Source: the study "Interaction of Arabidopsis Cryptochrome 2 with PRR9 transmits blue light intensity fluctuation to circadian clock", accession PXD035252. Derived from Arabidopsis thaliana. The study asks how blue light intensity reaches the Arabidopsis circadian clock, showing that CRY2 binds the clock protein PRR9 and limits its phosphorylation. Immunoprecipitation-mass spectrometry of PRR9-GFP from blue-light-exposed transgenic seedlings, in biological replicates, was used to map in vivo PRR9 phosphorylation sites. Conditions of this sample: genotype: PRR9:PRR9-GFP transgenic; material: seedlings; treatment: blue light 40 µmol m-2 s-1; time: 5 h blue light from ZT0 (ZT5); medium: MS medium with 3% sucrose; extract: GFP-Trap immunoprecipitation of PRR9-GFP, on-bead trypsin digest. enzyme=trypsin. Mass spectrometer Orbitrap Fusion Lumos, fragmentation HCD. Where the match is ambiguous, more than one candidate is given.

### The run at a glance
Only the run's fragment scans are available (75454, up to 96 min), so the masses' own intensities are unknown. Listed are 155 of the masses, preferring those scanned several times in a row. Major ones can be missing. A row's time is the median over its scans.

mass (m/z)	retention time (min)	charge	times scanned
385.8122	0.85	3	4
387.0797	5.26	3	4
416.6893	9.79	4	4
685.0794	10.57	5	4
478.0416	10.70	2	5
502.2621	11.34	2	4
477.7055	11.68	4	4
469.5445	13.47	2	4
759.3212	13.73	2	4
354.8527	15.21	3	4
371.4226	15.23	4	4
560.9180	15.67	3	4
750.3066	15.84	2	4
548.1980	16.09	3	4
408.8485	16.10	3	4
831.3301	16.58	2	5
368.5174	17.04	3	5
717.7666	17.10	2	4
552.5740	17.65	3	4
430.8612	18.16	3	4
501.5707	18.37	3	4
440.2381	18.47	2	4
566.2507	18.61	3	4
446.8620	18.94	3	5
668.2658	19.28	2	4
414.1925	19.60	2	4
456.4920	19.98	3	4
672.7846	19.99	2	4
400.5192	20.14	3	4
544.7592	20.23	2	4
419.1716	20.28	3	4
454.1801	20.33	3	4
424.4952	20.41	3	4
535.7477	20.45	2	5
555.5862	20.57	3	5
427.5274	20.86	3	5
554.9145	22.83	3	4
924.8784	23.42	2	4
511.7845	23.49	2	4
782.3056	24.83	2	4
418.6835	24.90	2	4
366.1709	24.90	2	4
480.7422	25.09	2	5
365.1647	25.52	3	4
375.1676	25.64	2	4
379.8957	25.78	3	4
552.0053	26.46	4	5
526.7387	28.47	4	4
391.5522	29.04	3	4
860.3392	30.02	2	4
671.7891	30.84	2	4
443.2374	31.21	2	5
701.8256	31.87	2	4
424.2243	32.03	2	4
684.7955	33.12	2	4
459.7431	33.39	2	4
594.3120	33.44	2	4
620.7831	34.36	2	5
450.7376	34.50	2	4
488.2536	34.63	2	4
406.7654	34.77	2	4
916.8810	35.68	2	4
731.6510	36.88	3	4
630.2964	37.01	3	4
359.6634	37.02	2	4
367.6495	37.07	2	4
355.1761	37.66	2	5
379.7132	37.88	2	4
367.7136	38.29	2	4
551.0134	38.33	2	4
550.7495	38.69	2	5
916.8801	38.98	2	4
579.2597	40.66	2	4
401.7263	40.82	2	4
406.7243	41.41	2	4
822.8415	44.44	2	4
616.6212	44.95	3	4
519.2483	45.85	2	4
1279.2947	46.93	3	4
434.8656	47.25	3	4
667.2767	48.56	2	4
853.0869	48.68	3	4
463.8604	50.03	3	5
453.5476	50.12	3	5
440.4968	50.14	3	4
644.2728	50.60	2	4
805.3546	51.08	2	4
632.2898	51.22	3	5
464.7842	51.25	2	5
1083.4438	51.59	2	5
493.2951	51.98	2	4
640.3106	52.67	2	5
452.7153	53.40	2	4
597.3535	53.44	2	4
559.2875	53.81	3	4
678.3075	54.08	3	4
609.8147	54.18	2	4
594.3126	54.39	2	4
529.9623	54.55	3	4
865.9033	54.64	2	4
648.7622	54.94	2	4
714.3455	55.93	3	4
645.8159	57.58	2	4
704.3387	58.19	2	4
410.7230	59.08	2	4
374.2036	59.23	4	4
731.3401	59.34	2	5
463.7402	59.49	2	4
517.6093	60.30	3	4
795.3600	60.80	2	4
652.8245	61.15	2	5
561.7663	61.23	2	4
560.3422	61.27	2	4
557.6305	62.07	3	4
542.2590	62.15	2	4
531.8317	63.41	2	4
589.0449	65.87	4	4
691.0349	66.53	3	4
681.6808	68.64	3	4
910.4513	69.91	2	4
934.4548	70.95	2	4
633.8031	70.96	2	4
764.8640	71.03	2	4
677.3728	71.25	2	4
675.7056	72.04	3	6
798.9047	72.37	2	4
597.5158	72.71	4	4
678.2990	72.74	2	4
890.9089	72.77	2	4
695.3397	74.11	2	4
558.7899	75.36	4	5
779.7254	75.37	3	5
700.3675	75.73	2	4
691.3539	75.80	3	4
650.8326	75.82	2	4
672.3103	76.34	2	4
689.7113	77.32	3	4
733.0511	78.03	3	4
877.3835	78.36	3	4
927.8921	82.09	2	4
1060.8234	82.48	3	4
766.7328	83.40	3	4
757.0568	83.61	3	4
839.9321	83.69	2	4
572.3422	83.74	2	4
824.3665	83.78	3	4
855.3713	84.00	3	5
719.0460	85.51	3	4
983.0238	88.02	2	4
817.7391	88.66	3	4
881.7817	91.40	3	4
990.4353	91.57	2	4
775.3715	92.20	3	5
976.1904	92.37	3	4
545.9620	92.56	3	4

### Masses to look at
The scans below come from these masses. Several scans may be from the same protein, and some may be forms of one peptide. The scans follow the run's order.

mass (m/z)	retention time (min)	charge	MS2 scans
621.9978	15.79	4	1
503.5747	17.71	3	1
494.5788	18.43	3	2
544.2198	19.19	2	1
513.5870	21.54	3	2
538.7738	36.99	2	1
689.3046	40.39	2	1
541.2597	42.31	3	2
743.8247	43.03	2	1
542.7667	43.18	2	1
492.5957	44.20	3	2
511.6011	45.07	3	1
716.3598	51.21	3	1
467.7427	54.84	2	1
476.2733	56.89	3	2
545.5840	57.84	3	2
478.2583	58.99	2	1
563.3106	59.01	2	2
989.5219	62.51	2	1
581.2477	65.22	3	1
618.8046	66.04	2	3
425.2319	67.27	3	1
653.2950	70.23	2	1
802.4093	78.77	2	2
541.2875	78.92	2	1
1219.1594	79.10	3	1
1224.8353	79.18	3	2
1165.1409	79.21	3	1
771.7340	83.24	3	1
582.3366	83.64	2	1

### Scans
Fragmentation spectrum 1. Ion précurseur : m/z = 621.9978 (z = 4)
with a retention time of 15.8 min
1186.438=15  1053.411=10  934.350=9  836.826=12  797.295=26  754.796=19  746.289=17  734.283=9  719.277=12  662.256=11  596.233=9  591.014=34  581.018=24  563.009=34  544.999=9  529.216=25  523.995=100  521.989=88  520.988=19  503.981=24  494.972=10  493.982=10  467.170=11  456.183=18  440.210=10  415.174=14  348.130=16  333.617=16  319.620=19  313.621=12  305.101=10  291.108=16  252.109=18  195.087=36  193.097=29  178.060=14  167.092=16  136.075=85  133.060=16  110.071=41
Explained peaks:
- y1 +N, 133.060
- y4 +HGE, 456.183
- y10, 1186.438
- y11^2+ +H, 662.256
- y12^2+ +N, 719.277
- y13^2+ +A, 754.796
- b2 +GH, 195.087
- b3 +G, 252.109
- b4 +Y, 415.174
- b5 +N, 529.216
- y13-17^2+, 746.289
- b6-17^2+, 313.621
- b9-17, 797.295
- a2, 167.092
- H immonium, 110.071
- Y immonium, 136.075
Leading candidate: GHGYNNGGGYANHHDSNNYHGEN
How sure: confident
From: Polyadenylate-binding protein RBP47B (RBP47B, Q0WW84)

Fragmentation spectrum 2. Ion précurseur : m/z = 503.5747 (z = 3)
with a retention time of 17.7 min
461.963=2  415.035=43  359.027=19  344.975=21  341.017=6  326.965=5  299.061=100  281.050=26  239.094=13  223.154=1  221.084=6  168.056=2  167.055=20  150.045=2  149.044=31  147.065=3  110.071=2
Explained peaks:
- a2, 223.154
- H immonium, 110.071
Leading candidate: HIVESGGDDHISSR
How sure: tentative
From: NADPH:adrenodoxin oxidoreductase, mitochondrial (AT9943_LOCUS17308, A0A7G2F2M8), if the peptide is right

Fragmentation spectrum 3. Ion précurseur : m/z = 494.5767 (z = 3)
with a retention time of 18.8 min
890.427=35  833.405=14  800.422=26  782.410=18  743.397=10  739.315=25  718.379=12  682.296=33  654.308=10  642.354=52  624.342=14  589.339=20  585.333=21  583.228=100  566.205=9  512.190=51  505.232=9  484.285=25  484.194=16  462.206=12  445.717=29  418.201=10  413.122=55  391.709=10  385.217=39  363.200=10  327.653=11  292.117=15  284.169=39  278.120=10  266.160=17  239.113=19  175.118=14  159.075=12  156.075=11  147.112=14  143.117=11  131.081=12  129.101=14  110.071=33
Explained peaks:
- y1 +K, 147.112
- y2 +H, 284.169
- y3 +T, 385.217
- y4 +V, 484.285
- y5 +T, 585.333
- y6 +G, 642.354
- y7 +T, 743.397
- y8 +G, 800.422
- b3 +C(cam)DH, 413.122
- b4 +V, 512.190
- b5 +A, 583.228
- b5^2+, 292.117
- b6 +V, 682.296
- b7 +G, 739.315
- y1-18, 129.101
- y2-18, 266.160
- y6-18, 624.342
- y7-18^2+, 363.200
- y8-18, 782.410
- y8-18^2+, 391.709
- a4, 484.194
- int(GT-28), 131.081
- int(GT), 159.075
- int(TH), 239.113
- H immonium, 110.071
Leading candidate: C(cam)DHVAVGTGTVTHK
How sure: confident
From: Geranylgeranyl diphosphate reductase, chloroplastic (CHLP, Q9CA67)

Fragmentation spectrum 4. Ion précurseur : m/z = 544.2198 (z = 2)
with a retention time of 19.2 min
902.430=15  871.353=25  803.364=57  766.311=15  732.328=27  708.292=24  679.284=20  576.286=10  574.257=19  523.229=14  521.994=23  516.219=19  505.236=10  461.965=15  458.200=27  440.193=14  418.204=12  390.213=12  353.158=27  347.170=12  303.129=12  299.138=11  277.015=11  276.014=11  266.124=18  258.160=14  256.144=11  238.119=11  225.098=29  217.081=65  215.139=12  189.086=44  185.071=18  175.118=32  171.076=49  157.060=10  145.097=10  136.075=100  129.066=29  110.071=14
Explained peaks:
- y4, 458.200
- y6 +YS, 708.292
- y7 +Y, 871.353
- b2 +TD, 217.081
- y3-18, 303.129
- y4-18, 440.193
- a2, 189.086
- int(SHQ), 353.158
- int(YSHQ), 516.219
- H immonium, 110.071
- Y immonium, 136.075
Leading candidate: TDYYSHQSS
How sure: tentative
From: MATH domain-containing protein (At1g58270, A0A654EPE4), if the peptide is right

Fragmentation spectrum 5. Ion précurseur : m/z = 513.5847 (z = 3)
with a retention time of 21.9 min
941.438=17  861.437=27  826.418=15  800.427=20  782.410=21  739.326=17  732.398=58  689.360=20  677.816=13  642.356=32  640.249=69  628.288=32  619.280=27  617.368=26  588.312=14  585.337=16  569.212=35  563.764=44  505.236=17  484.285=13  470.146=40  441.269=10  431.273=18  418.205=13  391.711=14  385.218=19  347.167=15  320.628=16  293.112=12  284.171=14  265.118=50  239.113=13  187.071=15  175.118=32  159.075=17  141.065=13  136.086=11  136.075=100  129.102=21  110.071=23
Explained peaks:
- y2 +HK, 284.171
- y3 +T, 385.218
- y4 +V, 484.285
- y5 +T, 585.337
- y6 +G, 642.356
- y8 +GT, 800.427
- b3 +(cam)-C(cam)DH, 470.146
- b4 +V, 569.212
- b5 +A, 640.249
- b5^2+, 320.628
- b12^2+, 628.288
- y1-18, 129.102
- y8-18, 782.410
- y8-18^2+, 391.711
- b12-18^2+, 619.280
- int(GT-18), 141.065
- int(GT), 159.075
- int(TH), 239.113
- H immonium, 110.071
Leading candidate: (cam)-C(cam)DHVAVGTGTVTHK
How sure: tentative
Alternative assignments: C(cam)DH(cam)VAVGTGTVTHK (doubtful)
From: Geranylgeranyl diphosphate reductase, chloroplastic (CHLP, Q9CA67), if the peptide is right

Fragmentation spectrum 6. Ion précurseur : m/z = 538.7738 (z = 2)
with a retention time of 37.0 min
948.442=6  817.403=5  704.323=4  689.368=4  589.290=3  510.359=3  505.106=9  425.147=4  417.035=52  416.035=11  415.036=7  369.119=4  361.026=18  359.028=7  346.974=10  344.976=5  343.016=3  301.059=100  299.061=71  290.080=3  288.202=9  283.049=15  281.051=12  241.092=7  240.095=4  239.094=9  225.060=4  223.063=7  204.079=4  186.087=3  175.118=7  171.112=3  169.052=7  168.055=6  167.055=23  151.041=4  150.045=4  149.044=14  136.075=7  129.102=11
Explained peaks:
- y1 +R, 175.118
- y2 +L, 288.202
- y5 +EGD, 589.290
- y6 +D, 704.323
- y7 +I, 817.403
- y8 +M, 948.442
Leading candidate: KMIDEGDLR
How sure: fairly confident
From: Geranylgeranyl diphosphate reductase, chloroplastic (CHLP, Q9CA67)

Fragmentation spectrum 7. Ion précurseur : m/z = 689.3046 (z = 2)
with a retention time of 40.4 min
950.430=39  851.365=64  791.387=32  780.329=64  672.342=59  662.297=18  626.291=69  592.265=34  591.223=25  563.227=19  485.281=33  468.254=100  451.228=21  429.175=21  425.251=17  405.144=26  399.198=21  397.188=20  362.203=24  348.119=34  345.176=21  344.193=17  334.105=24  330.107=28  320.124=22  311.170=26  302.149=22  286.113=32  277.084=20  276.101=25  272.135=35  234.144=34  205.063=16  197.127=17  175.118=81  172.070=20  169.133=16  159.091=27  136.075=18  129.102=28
Explained peaks:
- y2 +SK, 234.144
- y3 +Q, 362.203
- y7, 791.387
- b2 +NG, 172.070
- y1-18, 129.102
- y3-18, 344.193
- y3-17, 345.176
- W immonium, 159.091
Leading candidate: NGDNWNDSIQSK
How sure: fairly confident
From: Protein IQ-DOMAIN 2 (IQD2, Q93ZH7)

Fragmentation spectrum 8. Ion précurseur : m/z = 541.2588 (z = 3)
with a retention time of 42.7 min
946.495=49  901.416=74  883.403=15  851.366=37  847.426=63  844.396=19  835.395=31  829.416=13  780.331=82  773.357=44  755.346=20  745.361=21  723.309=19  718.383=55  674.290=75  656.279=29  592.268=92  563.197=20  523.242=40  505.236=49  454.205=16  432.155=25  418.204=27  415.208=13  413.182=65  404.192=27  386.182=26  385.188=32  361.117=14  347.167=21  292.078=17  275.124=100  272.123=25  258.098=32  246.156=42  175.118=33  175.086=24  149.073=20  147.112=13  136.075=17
Explained peaks:
- y1 +K, 147.112
- y7, 718.383
- y8 +E, 847.426
- y9 +V, 946.495
- b2 +MC(cam), 292.078
- b5 +AEA, 563.197
- y8-18, 829.416
- y8-18^2+, 415.208
Leading candidate: MC(cam)AEAIVEGSQNGKK
How sure: fairly confident
From: Geranylgeranyl diphosphate reductase, chloroplastic (CHLP, Q9CA67)

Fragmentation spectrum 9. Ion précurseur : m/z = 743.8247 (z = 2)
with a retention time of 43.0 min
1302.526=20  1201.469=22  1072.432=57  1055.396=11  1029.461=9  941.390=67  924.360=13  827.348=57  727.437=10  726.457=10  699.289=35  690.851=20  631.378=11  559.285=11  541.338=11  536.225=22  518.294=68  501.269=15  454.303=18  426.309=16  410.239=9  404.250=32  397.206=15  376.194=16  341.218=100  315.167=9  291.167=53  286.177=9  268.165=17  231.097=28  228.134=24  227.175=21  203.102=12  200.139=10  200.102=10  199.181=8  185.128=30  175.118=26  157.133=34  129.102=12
Explained peaks:
- y1 +R, 175.118
- y3 +SN, 376.194
- y4 +C(cam), 536.225
- y5 +Y, 699.289
- y7 +GA, 827.348
- y8 +N, 941.390
- y9 +M, 1072.432
- y10 +E, 1201.469
- y11 +T, 1302.526
- b2 +AL, 185.128
- b3 +T, 286.177
- y8-17, 924.360
- y9-17, 1055.396
- b3-18, 268.165
- b4-18, 397.206
- a2, 157.133
- int(TE-28), 203.102
- int(TE), 231.097
Leading candidate: ALTEMNGAYC(cam)SNR
How sure: confident
From: Polyadenylate-binding protein RBP47B (RBP47B, Q0WW84)

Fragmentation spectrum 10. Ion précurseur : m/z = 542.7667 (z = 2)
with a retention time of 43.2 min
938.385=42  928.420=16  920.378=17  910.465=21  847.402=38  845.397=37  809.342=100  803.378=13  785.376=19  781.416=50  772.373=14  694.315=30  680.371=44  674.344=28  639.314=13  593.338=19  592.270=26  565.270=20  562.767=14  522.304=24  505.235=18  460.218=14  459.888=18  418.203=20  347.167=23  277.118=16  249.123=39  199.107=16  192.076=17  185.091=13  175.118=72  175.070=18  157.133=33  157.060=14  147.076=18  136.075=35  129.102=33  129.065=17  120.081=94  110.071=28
Explained peaks:
- y1 +R, 175.118
- y4 +SFI, 522.304
- y5 +A, 593.338
- y6 +S, 680.371
- y7 +T, 781.416
- y8 +E, 910.465
- b2 +SS, 175.070
- b2-18, 157.060
- a2, 147.076
- F immonium, 120.081
Leading candidate: SSETSASFIR
How sure: confident
From: Sulfhydryl oxidase 1 (QSOX1, Q8W4J3) (or a close relative)

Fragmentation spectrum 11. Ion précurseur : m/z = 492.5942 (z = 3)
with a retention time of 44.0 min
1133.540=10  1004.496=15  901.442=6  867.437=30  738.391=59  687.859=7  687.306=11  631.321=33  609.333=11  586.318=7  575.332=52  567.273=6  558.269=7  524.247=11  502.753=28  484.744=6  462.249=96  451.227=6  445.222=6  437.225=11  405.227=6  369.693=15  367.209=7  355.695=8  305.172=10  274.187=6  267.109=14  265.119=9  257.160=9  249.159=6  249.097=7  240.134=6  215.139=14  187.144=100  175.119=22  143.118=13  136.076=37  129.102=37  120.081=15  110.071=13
Explained peaks:
- y1 +R, 175.119
- y2 +V, 274.187
- y3 +M, 405.227
- y4 +G, 462.249
- y5 +I, 575.332
- y7 +EY, 867.437
- y8 +H, 1004.496
- y8^2+, 502.753
- y9 +E, 1133.540
- y9^2+, 567.273
- y10^2+ +K, 631.321
- y11^2+ +L, 687.859
- b2 +TL, 215.139
- b5 +KEH, 609.333
- b5^2+, 305.172
- b6^2+ +E, 369.693
- b7 +Y, 901.442
- b7^2+, 451.227
- y2-17, 257.160
- y4-17, 445.222
- y9-18^2+, 558.269
- a2, 187.144
- p^2+, 738.391
- int(EH-18), 249.097
- int(EH), 267.109
- int(KEHE), 524.247
- H immonium, 110.071
- Y immonium, 136.076
Leading candidate: TLKEHEYIGMVR
How sure: confident
From: Geranylgeranyl diphosphate reductase, chloroplastic (CHLP, Q9CA67)

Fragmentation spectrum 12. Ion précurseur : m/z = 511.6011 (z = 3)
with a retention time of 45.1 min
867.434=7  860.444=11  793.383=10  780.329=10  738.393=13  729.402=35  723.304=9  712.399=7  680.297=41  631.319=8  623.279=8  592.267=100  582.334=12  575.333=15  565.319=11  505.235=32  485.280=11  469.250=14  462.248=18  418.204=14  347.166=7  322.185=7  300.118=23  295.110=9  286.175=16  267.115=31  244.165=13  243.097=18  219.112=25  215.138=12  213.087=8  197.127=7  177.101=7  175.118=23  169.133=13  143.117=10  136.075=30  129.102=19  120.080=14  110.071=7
Explained peaks:
- y1 +R, 175.118
- y4 +GMV, 462.248
- y5 +I, 575.333
- y6 +Y, 738.393
- y7 +E, 867.434
- b2 +TL, 215.138
- b2-18, 197.127
- H immonium, 110.071
- Y immonium, 136.075
Leading candidate: TLKEH(cam)EYIGMVR
How sure: tentative
Alternative assignments: (cam)-TLKEHEYIGMVR (doubtful); TLKE(cam)HEYIGMVR (doubtful)
From: Geranylgeranyl diphosphate reductase, chloroplastic (CHLP, Q9CA67), if the peptide is right

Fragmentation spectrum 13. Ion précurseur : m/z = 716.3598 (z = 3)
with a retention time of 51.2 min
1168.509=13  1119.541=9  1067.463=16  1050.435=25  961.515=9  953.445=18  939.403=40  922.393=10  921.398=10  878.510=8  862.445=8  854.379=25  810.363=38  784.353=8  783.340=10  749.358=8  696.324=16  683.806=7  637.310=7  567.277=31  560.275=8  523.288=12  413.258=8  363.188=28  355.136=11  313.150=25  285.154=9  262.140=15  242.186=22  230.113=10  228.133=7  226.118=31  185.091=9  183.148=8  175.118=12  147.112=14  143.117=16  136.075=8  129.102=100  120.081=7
Explained peaks:
- y1 +K, 147.112
- y2 +D, 262.140
- y3 +T, 363.188
- y5 +GF, 567.277
- y6 +E, 696.324
- y7 +N, 810.363
- y8 +E, 939.403
- y9 +Q, 1067.463
- y10 +T, 1168.509
- y18^2+, 953.445
- b2 +LK, 242.186
- b9, 878.510
- y1-18, 129.102
- y8-18, 921.398
- y9-17, 1050.435
- int(SP), 185.091
- int(PQ), 226.118
- int(LGG), 228.133
- int(TQ), 230.113
- int(PQS), 313.150
- int(PQSPL), 523.288
- F immonium, 120.081
- y8-18 iso1, 922.393
Leading candidate: LKPQSPLGGTTQENEGFTDK
How sure: confident
From: Protein IQ-DOMAIN 2 (IQD2, Q93ZH7)

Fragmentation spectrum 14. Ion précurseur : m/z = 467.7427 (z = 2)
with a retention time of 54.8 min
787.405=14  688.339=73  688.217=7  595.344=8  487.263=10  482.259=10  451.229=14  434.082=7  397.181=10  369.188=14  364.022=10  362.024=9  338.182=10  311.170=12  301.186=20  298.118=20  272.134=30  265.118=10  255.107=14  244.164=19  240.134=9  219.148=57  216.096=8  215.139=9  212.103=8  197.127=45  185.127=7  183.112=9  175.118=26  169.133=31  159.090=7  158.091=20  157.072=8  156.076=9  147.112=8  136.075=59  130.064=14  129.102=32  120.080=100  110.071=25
Explained peaks:
- y1 +K, 147.112
- y2 +P, 244.164
- y3 +G, 301.186
- y4 +W, 487.263
- y7 +GGS, 688.339
- y8 +V, 787.405
- y1-18, 129.102
- a2, 219.148
- F immonium, 120.080
- W immonium, 159.090
Leading candidate: FVGGSWGPK
How sure: confident
From: Sulfhydryl oxidase 1 (QSOX1, Q8W4J3)

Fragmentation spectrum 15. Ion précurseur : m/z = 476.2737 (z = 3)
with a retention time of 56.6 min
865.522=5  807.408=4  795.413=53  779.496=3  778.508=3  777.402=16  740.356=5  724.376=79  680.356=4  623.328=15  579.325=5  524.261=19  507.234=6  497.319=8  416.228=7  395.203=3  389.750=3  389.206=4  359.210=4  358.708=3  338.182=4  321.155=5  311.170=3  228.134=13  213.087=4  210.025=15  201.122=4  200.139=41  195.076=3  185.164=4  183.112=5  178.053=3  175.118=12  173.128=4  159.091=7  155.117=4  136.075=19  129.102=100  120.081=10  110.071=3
Explained peaks:
- y1 +R, 175.118
- y4 +PKP, 497.319
- y7^2+ +PAL, 389.750
- y8 +S, 865.522
- b2 +LS, 201.122
- b2-18, 183.112
- a2, 173.128
- Y immonium, 136.075
Leading candidate: LSYPTSPALPKPR
How sure: fairly confident
From: Protein IQ-DOMAIN 2 (IQD2, Q93ZH7)

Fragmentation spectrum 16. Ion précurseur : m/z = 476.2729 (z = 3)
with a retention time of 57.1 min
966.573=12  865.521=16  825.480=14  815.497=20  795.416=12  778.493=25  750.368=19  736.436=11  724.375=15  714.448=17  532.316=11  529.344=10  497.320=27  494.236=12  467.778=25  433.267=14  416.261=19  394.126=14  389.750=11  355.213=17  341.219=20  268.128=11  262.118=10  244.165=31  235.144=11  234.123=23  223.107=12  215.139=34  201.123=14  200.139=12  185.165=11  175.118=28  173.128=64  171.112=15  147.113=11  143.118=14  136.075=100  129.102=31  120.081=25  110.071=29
Same precursor as scan 15 and at about the same time. The peaks in common include that scan's b2, y1, y4, y7^2+ and y8.
Explained peaks:
- y1 +R, 175.118
- y4 +PKP, 497.320
- y7 +PAL, 778.493
- y7^2+, 389.750
- y8 +S, 865.521
- y8^2+, 433.267
- y9 +T, 966.573
- y10^2+ +P, 532.316
- y10^3+, 355.213
- b2 +LS, 201.123
- a2, 173.128
- Y immonium, 136.075
Leading candidate: LSYPTSPALPKPR
How sure: confident
From: Protein IQ-DOMAIN 2 (IQD2, Q93ZH7)

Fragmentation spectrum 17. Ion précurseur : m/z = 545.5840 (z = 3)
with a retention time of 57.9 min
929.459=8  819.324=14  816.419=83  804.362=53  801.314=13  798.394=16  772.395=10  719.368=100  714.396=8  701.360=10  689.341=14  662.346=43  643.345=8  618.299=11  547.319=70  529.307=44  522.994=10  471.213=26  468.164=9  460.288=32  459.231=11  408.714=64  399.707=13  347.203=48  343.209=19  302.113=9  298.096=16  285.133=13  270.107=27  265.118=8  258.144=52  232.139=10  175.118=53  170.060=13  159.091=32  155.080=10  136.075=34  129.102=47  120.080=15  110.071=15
Explained peaks:
- y1 +R, 175.118
- y3 +TA, 347.203
- y4 +L, 460.288
- y5 +S, 547.319
- y6 +D, 662.346
- y7 +G, 719.368
- y8 +P, 816.419
- y8^2+, 408.714
- b3 +WFH, 471.213
- b6 +C(cam)ST, 819.324
- y5-18, 529.307
- y7-18, 701.360
- y8-18^2+, 399.707
- b6-18, 801.314
- int(PG), 155.080
- int(PGD), 270.107
- int(FH), 285.133
- int(HC(cam)), 298.096
- H immonium, 110.071
- F immonium, 120.080
- W immonium, 159.091
Leading candidate: WFHC(cam)STPGDSLTAR
How sure: confident
From: Thiohydroximate-O-sulfate sulfur/sulfate-lyase (nitrile-forming) NSP1 (NSP1, Q9SDM9) (or a close relative)

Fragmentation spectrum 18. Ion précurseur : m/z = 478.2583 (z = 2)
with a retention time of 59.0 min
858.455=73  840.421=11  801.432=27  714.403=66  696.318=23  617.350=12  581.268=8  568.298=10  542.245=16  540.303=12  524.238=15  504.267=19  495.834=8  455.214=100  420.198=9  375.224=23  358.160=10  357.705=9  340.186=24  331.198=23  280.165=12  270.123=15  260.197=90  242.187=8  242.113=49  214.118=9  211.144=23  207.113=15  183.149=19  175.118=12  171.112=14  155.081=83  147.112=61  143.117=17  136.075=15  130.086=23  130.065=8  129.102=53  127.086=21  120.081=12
Explained peaks:
- y1 +K, 147.112
- y2 +I, 260.197
- y3 +D, 375.224
- y4 +E, 504.267
- y5 +L, 617.350
- y6 +P, 714.403
- y6^2+, 357.705
- y7 +S, 801.432
- y8 +G, 858.455
- b2 +PG, 155.081
- b3 +S, 242.113
- b7, 696.318
- y1-18, 129.102
- y1-17, 130.086
- y2-18, 242.187
- a2, 127.086
- a3, 214.118
- int(PL-28), 183.149
- int(PL), 211.144
- int(PLE), 340.186
- int(LED), 358.160
- int(PLED), 455.214
- int(PLEDI), 568.298
Leading candidate: PGSPLEDIK
How sure: confident
From: Geranylgeranyl diphosphate reductase, chloroplastic (CHLP, Q9CA67)

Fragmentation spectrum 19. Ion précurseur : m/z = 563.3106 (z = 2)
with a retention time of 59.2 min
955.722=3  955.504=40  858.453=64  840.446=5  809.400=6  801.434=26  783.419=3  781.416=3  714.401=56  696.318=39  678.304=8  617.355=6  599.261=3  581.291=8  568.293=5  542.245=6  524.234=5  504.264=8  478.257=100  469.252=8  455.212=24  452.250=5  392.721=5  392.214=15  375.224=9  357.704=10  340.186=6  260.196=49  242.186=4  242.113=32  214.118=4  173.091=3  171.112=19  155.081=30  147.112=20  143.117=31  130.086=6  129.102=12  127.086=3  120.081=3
Against scan 18, the neutral mass is about 170.10 Da heavier. Recurring here: scan 18's y1, y2, y3, y4, y6, y6^2+, y7 and y8.
Explained peaks:
- y1 +K, 147.112
- y2 +I, 260.196
- y3 +D, 375.224
- y4 +E, 504.264
- y6 +PL, 714.401
- y6^2+, 357.704
- y7 +S, 801.434
- y8 +G, 858.453
- y9 +P, 955.504
- y9^2+, 478.257
- b2 +VA, 171.112
- y1-18, 129.102
- y1-17, 130.086
- y2-18, 242.186
- y7-18, 783.419
- y7-18^2+, 392.214
- y8-18, 840.446
- y9-18^2+, 469.252
- a2, 143.117
- int(PG-28), 127.086
- int(PG), 155.081
- int(PGS), 242.113
- int(PLE), 340.186
- int(PGSPL), 452.250
- int(PLED), 455.212
- int(PLEDI), 568.293
- int(PGSPLE), 581.291
Leading candidate: VAPGSPLEDIK
How sure: confident
From: Geranylgeranyl diphosphate reductase, chloroplastic (CHLP, Q9CA67)

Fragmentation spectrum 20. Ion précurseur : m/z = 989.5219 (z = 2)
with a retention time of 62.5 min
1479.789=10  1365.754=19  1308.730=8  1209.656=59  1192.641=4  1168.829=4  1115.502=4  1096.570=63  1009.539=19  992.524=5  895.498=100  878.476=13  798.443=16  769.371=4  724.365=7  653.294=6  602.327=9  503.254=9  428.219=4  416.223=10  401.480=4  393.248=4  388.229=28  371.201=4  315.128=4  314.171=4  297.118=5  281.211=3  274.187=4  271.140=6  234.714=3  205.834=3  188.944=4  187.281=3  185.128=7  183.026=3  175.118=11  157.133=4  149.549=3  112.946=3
Explained peaks:
- y1 +R, 175.118
- y2 +V, 274.187
- y3 +N, 388.229
- y4 +D, 503.254
- y5 +V, 602.327
- y7 +PV, 798.443
- y8 +P, 895.498
- y9 +N, 1009.539
- y10 +S, 1096.570
- y11 +I, 1209.656
- y12 +V, 1308.730
- y13 +G, 1365.754
- y14 +N, 1479.789
- b2 +LA, 185.128
- b3 +E, 314.171
- b8, 769.371
- y3-17, 371.201
- y8-17, 878.476
- y9-17, 992.524
- y11-17, 1192.641
- b7-17, 653.294
- a2, 157.133
- int(NGV), 271.140
- int(EGQ-18), 297.118
- int(EGQ), 315.128
- int(PPVV), 393.248
Leading candidate: LAEGQNGVISNPPVVDNVR
How sure: confident
From: Protein IQ-DOMAIN 2 (IQD2, Q93ZH7)

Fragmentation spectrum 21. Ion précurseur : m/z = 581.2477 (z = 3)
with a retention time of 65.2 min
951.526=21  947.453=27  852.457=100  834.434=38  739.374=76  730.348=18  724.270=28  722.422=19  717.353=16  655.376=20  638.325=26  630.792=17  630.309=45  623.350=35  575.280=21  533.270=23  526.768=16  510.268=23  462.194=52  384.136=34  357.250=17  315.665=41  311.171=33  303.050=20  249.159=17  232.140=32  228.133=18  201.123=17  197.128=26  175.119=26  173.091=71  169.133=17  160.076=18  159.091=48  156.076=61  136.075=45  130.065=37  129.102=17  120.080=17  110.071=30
Explained peaks:
- y1 +H, 156.076
- y4 +YTL, 533.270
- y5^2+ +P, 315.665
- y6 +S, 717.353
- b3 +MDH, 384.136
- b6 +PEN, 724.270
- H immonium, 110.071
- Y immonium, 136.075
- W immonium, 159.091
Leading candidate: MDHPENWDSPYTLH
How sure: fairly confident
From: Geranylgeranyl diphosphate reductase, chloroplastic (CHLP, Q9CA67)

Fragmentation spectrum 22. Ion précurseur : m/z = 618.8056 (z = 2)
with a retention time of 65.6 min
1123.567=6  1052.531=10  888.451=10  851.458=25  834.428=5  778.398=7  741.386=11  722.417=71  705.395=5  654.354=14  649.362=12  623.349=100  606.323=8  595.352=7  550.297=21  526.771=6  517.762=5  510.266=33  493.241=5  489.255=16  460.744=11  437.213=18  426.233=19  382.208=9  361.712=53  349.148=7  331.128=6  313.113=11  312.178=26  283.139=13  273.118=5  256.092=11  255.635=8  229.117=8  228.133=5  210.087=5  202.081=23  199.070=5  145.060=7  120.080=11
Explained peaks:
- y6, 654.354
- y7 +S, 741.386
- y8 +F, 888.451
- b2 +NS, 202.081
- b3 +F, 349.148
- F immonium, 120.080
Leading candidate: NSFFSPPTPSR
How sure: fairly confident
From: Protein IQ-DOMAIN 2 (IQD2, Q93ZH7)

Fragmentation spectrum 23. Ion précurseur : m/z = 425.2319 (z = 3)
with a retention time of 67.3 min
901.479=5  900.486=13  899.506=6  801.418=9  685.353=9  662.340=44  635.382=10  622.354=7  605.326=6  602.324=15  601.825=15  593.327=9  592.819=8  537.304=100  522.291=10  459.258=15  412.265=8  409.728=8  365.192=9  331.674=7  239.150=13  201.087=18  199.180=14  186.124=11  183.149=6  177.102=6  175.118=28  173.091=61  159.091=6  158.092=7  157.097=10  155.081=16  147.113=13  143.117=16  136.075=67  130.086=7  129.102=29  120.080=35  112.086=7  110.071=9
Explained peaks:
- y1 +R, 175.118
- y5, 662.340
- y5^2+, 331.674
- y6^2+ +R, 409.728
- y7^2+ +V, 459.258
- y9^2+ +GV, 537.304
- y10^2+ +E, 601.825
- b2 +AE, 201.087
- y1-17, 158.092
- y6-17, 801.418
- y7-17, 900.486
- y10-18^2+, 592.819
- a2, 173.091
- int(GV-28), 129.102
- int(GV), 157.097
- int(GVVR), 412.265
- R-17 immonium, 112.086
- F immonium, 120.080
- W immonium, 159.091
- y10^2+ iso1, 602.324
Leading candidate: AEGVVRPWFGR
How sure: confident
From: DNA polymerase kappa (AN1_LOCUS4116, A0A654EII6)

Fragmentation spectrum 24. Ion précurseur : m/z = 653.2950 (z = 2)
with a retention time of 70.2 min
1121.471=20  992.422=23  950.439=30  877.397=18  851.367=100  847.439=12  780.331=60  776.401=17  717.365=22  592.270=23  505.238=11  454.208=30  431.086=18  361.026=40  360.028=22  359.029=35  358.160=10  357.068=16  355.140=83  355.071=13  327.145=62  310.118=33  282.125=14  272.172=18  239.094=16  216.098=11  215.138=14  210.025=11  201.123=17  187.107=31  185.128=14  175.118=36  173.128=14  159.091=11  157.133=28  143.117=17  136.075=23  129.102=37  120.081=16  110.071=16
Explained peaks:
- y1 +R, 175.118
- y6, 717.365
- y7 +C(cam), 877.397
- y8 +D, 992.422
- y9 +E, 1121.471
- b2 +AL, 185.128
- a2, 157.133
- W immonium, 159.091
Leading candidate: ALEDC(cam)GGWLER
How sure: confident
From: Probable xyloglucan glycosyltransferase 6 (CSLC6, Q9SRT3)

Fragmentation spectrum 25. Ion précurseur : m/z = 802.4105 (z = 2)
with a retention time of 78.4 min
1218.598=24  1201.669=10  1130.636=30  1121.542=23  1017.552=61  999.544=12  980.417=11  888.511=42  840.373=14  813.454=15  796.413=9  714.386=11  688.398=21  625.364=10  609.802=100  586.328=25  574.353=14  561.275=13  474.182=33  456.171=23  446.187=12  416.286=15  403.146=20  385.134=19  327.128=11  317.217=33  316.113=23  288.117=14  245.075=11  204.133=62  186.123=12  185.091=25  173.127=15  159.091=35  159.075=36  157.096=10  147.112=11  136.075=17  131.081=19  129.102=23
Explained peaks:
- y1 +K, 147.112
- y2 +G, 204.133
- y3 +I, 317.217
- y4 +V, 416.286
- y6 +GT, 574.353
- y7 +N, 688.398
- y9 +SL, 888.511
- y10 +E, 1017.552
- y11 +I, 1130.636
- y12 +A, 1201.669
- b2 +SA, 159.075
- b3 +E, 288.117
- b4 +D, 403.146
- b5 +A, 474.182
- y1-18, 129.102
- y2-18, 186.123
- y10-18, 999.544
- b4-18, 385.134
- b5-18, 456.171
- a2, 131.081
- a5, 446.187
- int(ED), 245.075
- int(AED), 316.113
Leading candidate: SAEDAIESLNGTVIGK
How sure: confident
From: Polyadenylate-binding protein RBP47B (RBP47B, Q0WW84)

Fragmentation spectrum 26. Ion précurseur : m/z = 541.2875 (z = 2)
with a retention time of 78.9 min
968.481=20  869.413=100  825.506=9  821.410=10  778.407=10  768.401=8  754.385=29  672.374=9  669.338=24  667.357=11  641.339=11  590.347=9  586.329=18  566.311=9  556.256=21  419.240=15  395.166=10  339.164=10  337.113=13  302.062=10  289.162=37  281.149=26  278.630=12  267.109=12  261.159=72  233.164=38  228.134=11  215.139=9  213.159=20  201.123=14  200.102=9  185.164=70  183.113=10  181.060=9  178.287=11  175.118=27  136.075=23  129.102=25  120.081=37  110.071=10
Explained peaks:
- y1 +R, 175.118
- y3 +PF, 419.240
- y4 +F, 566.311
- y5 +T, 667.357
- y6 +S, 754.385
- y7 +D, 869.413
- y8 +V, 968.481
- b2 +LV, 213.159
- a2, 185.164
- F immonium, 120.081
Leading candidate: LVDSTFPFR
How sure: confident
From: S-adenosyl-L-methionine-dependent methyltransferases superfamily protein (At1g55450, F4I0B5)

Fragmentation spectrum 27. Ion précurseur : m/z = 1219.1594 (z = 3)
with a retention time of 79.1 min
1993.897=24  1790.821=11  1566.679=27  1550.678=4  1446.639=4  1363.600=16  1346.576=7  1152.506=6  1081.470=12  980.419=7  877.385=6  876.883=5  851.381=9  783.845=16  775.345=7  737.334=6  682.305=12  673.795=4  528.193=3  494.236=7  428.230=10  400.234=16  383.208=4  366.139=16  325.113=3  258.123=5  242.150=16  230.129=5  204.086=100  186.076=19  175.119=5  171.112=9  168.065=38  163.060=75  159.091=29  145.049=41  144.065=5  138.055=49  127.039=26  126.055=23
Explained peaks:
- y1 +R, 175.119
- y4 +GFD, 494.236
- y6 +GW, 737.334
- y7 +N, 851.381
- y8 +E, 980.419
- y9 +T, 1081.470
- y10 +A, 1152.506
- y12 +PN, 1363.600
- y12^2+, 682.305
- y13^2+ +W, 775.345
- b2 +VA, 171.112
- b3 +A, 242.150
- b4 +W, 428.230
- y12-17, 1346.576
- y12-17^2+, 673.795
- a4, 400.234
- ox HexNAc fragment, 138.055
- ox HexNAc fragment, 144.065
- ox HexNAc-2H2O, 168.065
- ox HexNAc-H2O, 186.076
- ox HexNAc, 204.086
- ox HexHexNAc, 366.139
- ox Hex2HexNAc, 528.193
- Y0, 1790.821
- Y1, 1993.897
- int(AW-28), 230.129
- int(AW), 258.123
- W immonium, 159.091
Leading candidate: VAAWPN(HexNAc2Hex9)ATENGWGFDR
How sure: fairly confident
From: MATH domain-containing protein (At1g58270, A0A654EPE4)

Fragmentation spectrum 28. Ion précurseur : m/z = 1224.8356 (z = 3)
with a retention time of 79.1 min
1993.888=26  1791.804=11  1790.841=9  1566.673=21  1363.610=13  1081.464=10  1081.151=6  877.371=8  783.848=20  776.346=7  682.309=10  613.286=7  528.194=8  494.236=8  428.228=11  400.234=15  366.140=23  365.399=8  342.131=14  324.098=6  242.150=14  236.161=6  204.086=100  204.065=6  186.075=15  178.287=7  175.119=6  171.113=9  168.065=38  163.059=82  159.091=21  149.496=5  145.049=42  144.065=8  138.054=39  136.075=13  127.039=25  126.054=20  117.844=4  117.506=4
Explained peaks:
- y1 +R, 175.119
- y4 +GFD, 494.236
- y9, 1081.464
- y12 +PNA, 1363.610
- y12^2+, 682.309
- b2 +VA, 171.113
- b3 +A, 242.150
- b4 +W, 428.228
- a4, 400.234
- ox HexNAc fragment, 138.054
- ox HexNAc fragment, 144.065
- ox HexNAc-2H2O, 168.065
- ox HexNAc-H2O, 186.075
- ox HexNAc, 204.086
- ox HexHexNAc, 366.140
- ox Hex2HexNAc, 528.194
- Y0, 1790.841
- Y1, 1993.888
- W immonium, 159.091
Leading candidate: VAAWPNATENGWGFDR plus an N-glycan near 1882 Da; its composition is open
How sure: fairly confident
From: MATH domain-containing protein (At1g58270, A0A654EPE4)

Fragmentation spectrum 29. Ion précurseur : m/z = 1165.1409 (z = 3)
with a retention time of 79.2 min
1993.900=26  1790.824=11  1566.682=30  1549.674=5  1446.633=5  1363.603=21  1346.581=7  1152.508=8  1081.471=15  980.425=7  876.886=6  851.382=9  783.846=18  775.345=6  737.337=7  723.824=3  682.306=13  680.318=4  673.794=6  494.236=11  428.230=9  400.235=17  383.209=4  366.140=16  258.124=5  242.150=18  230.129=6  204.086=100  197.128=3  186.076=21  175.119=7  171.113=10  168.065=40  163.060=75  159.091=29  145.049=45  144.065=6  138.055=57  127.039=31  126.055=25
Explained peaks:
- y1 +R, 175.119
- y4 +GFD, 494.236
- y5 +W, 680.318
- y6 +G, 737.337
- y7 +N, 851.382
- y8 +E, 980.425
- y9 +T, 1081.471
- y10 +A, 1152.508
- y12 +PN, 1363.603
- y12^2+, 682.306
- y13 +W, 1549.674
- y13^2+, 775.345
- b2 +VA, 171.113
- b3 +A, 242.150
- b4 +W, 428.230
- y12-17, 1346.581
- y12-17^2+, 673.794
- a4, 400.235
- ox HexNAc fragment, 138.055
- ox HexNAc fragment, 144.065
- ox HexNAc-2H2O, 168.065
- ox HexNAc-H2O, 186.076
- ox HexNAc, 204.086
- ox HexHexNAc, 366.140
- Y0, 1790.824
- Y1, 1993.900
- int(AW-28), 230.129
- int(AW), 258.124
- W immonium, 159.091
Leading candidate: VAAWPN(HexNAc2Hex8)ATENGWGFDR
How sure: fairly confident
From: MATH domain-containing protein (At1g58270, A0A654EPE4)

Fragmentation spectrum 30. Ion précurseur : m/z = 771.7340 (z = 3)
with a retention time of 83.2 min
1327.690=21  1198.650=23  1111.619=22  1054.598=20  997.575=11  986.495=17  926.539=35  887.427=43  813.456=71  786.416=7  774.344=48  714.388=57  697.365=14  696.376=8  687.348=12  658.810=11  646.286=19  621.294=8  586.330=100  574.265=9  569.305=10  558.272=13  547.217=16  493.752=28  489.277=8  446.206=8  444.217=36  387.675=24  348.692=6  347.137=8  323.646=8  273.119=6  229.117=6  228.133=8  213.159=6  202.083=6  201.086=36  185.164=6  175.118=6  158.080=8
Explained peaks: none
Leading candidate: unidentified

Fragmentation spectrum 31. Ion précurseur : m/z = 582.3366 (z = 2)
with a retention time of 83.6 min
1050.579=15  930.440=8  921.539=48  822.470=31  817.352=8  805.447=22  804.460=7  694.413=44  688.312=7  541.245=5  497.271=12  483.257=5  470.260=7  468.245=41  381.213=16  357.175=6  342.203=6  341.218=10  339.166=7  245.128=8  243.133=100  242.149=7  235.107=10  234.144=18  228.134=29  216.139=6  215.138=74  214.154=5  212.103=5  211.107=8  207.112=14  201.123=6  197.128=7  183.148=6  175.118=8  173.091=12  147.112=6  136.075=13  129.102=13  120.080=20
Explained peaks:
- y1 +K, 147.112
- y2 +S, 234.144
- y3 +F, 381.213
- y4 +S, 468.245
- y6 +IL, 694.413
- y7 +Q, 822.470
- y8 +V, 921.539
- y9 +E, 1050.579
- b2 +LE, 243.133
- b3 +V, 342.203
- b4 +Q, 470.260
- y1-18, 129.102
- y7-18, 804.460
- y7-17, 805.447
- a2, 215.138
- int(LS), 201.123
- int(SF-28), 207.112
- int(QI-28), 214.154
- int(VQ), 228.134
- int(SF), 235.107
- int(QI), 242.149
- int(EVQ-18), 339.166
- int(VQI), 341.218
- int(EVQ), 357.175
- F immonium, 120.080
Leading candidate: LEVQILSFSK
How sure: confident
From: MATH domain-containing protein (At1g58270, A0A654EPE4)

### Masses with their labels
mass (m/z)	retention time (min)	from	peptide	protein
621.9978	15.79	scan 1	GHGYNNGGGYANHHDSNNYHGEN	RBP47B
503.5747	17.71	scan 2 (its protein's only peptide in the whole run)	HIVESGGDDHISSR (uncertain)	NADPH:adrenodoxin oxidoreductase, mitochondrial (A0A7G2F2M8), if the peptide is right (rests on one peptide)
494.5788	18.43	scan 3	C(cam)DHVAVGTGTVTHK	CHLP
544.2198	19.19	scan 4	TDYYSHQSS (uncertain)	MATH domain-containing protein (A0A654EPE4), if the peptide is right
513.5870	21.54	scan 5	(cam)-C(cam)DHVAVGTGTVTHK (only a guess)	CHLP, if the peptide is right
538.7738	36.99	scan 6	KMIDEGDLR	CHLP
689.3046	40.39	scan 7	NGDNWNDSIQSK	IQD2
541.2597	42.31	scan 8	MC(cam)AEAIVEGSQNGKK	CHLP
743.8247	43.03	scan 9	ALTEMNGAYC(cam)SNR	RBP47B
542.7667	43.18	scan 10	SSETSASFIR	QSOX1 (or a close relative)
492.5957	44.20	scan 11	TLKEHEYIGMVR	CHLP
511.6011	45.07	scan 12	TLKEH(cam)EYIGMVR (only a guess)	CHLP, if the peptide is right
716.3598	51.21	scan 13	LKPQSPLGGTTQENEGFTDK	IQD2
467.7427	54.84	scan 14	FVGGSWGPK	QSOX1
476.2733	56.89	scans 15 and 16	LSYPTSPALPKPR	IQD2
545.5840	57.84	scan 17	WFHC(cam)STPGDSLTAR	NSP1 (or a close relative)
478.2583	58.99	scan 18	PGSPLEDIK	CHLP
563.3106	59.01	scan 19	VAPGSPLEDIK	CHLP
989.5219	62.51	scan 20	LAEGQNGVISNPPVVDNVR	IQD2
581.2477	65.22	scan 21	MDHPENWDSPYTLH	CHLP
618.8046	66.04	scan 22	NSFFSPPTPSR	IQD2
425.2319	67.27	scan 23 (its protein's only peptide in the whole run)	AEGVVRPWFGR	DNA polymerase kappa (A0A654EII6) (rests on one peptide)
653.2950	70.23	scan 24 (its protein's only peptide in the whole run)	ALEDC(cam)GGWLER	CSLC6 (rests on one peptide)
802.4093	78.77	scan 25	SAEDAIESLNGTVIGK	RBP47B
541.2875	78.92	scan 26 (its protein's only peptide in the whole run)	LVDSTFPFR	S-adenosyl-L-methionine-dependent methyltransferases superfamily protein (F4I0B5) (rests on one peptide)
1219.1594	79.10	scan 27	VAAWPN(HexNAc2Hex9)ATENGWGFDR	MATH domain-containing protein (A0A654EPE4)
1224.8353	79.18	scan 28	VAAWPNATENGWGFDR with an N-glycan of about 1882 Da, composition not settled	MATH domain-containing protein (A0A654EPE4)
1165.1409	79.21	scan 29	VAAWPN(HexNAc2Hex8)ATENGWGFDR	MATH domain-containing protein (A0A654EPE4)
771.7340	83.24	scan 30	unknown	-
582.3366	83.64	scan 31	LEVQILSFSK	MATH domain-containing protein (A0A654EPE4)

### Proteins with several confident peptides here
- Scans 1, 9 and 25: 3 peptides of Polyadenylate-binding protein RBP47B (RBP47B, Q0WW84). These scans cover residues 260-272, 368-383 and 413-435 of its 435 residues.
- Scans 3, 6, 8, 11, 18, 19 and 21: 7 peptides of Geranylgeranyl diphosphate reductase, chloroplastic (CHLP, Q9CA67). These scans cover residues 135-146, 173-186, 271-284, 355-377 and 433-443 of its 467 residues. Scans 5 and 12 may belong here too.
- Scans 7, 13, 15, 16, 20 and 22: 5 peptides of Protein IQ-DOMAIN 2 (IQD2, Q93ZH7). These scans cover residues 26-44, 204-215, 332-342, 402-421 and 428-440 of its 461 residues.
- Scans 10 and 14: 2 peptides of Sulfhydryl oxidase 1 (QSOX1, Q8W4J3). These scans cover residues 135-143 and 219-228 of its 528 residues. 1 of the peptides could also come from a close relative.
- Scans 27, 28, 29 and 31: 2 peptides of MATH domain-containing protein (At1g58270, A0A654EPE4). These scans cover residues 332-347 and 369-378 of its 396 residues. Scan 4 may belong here too.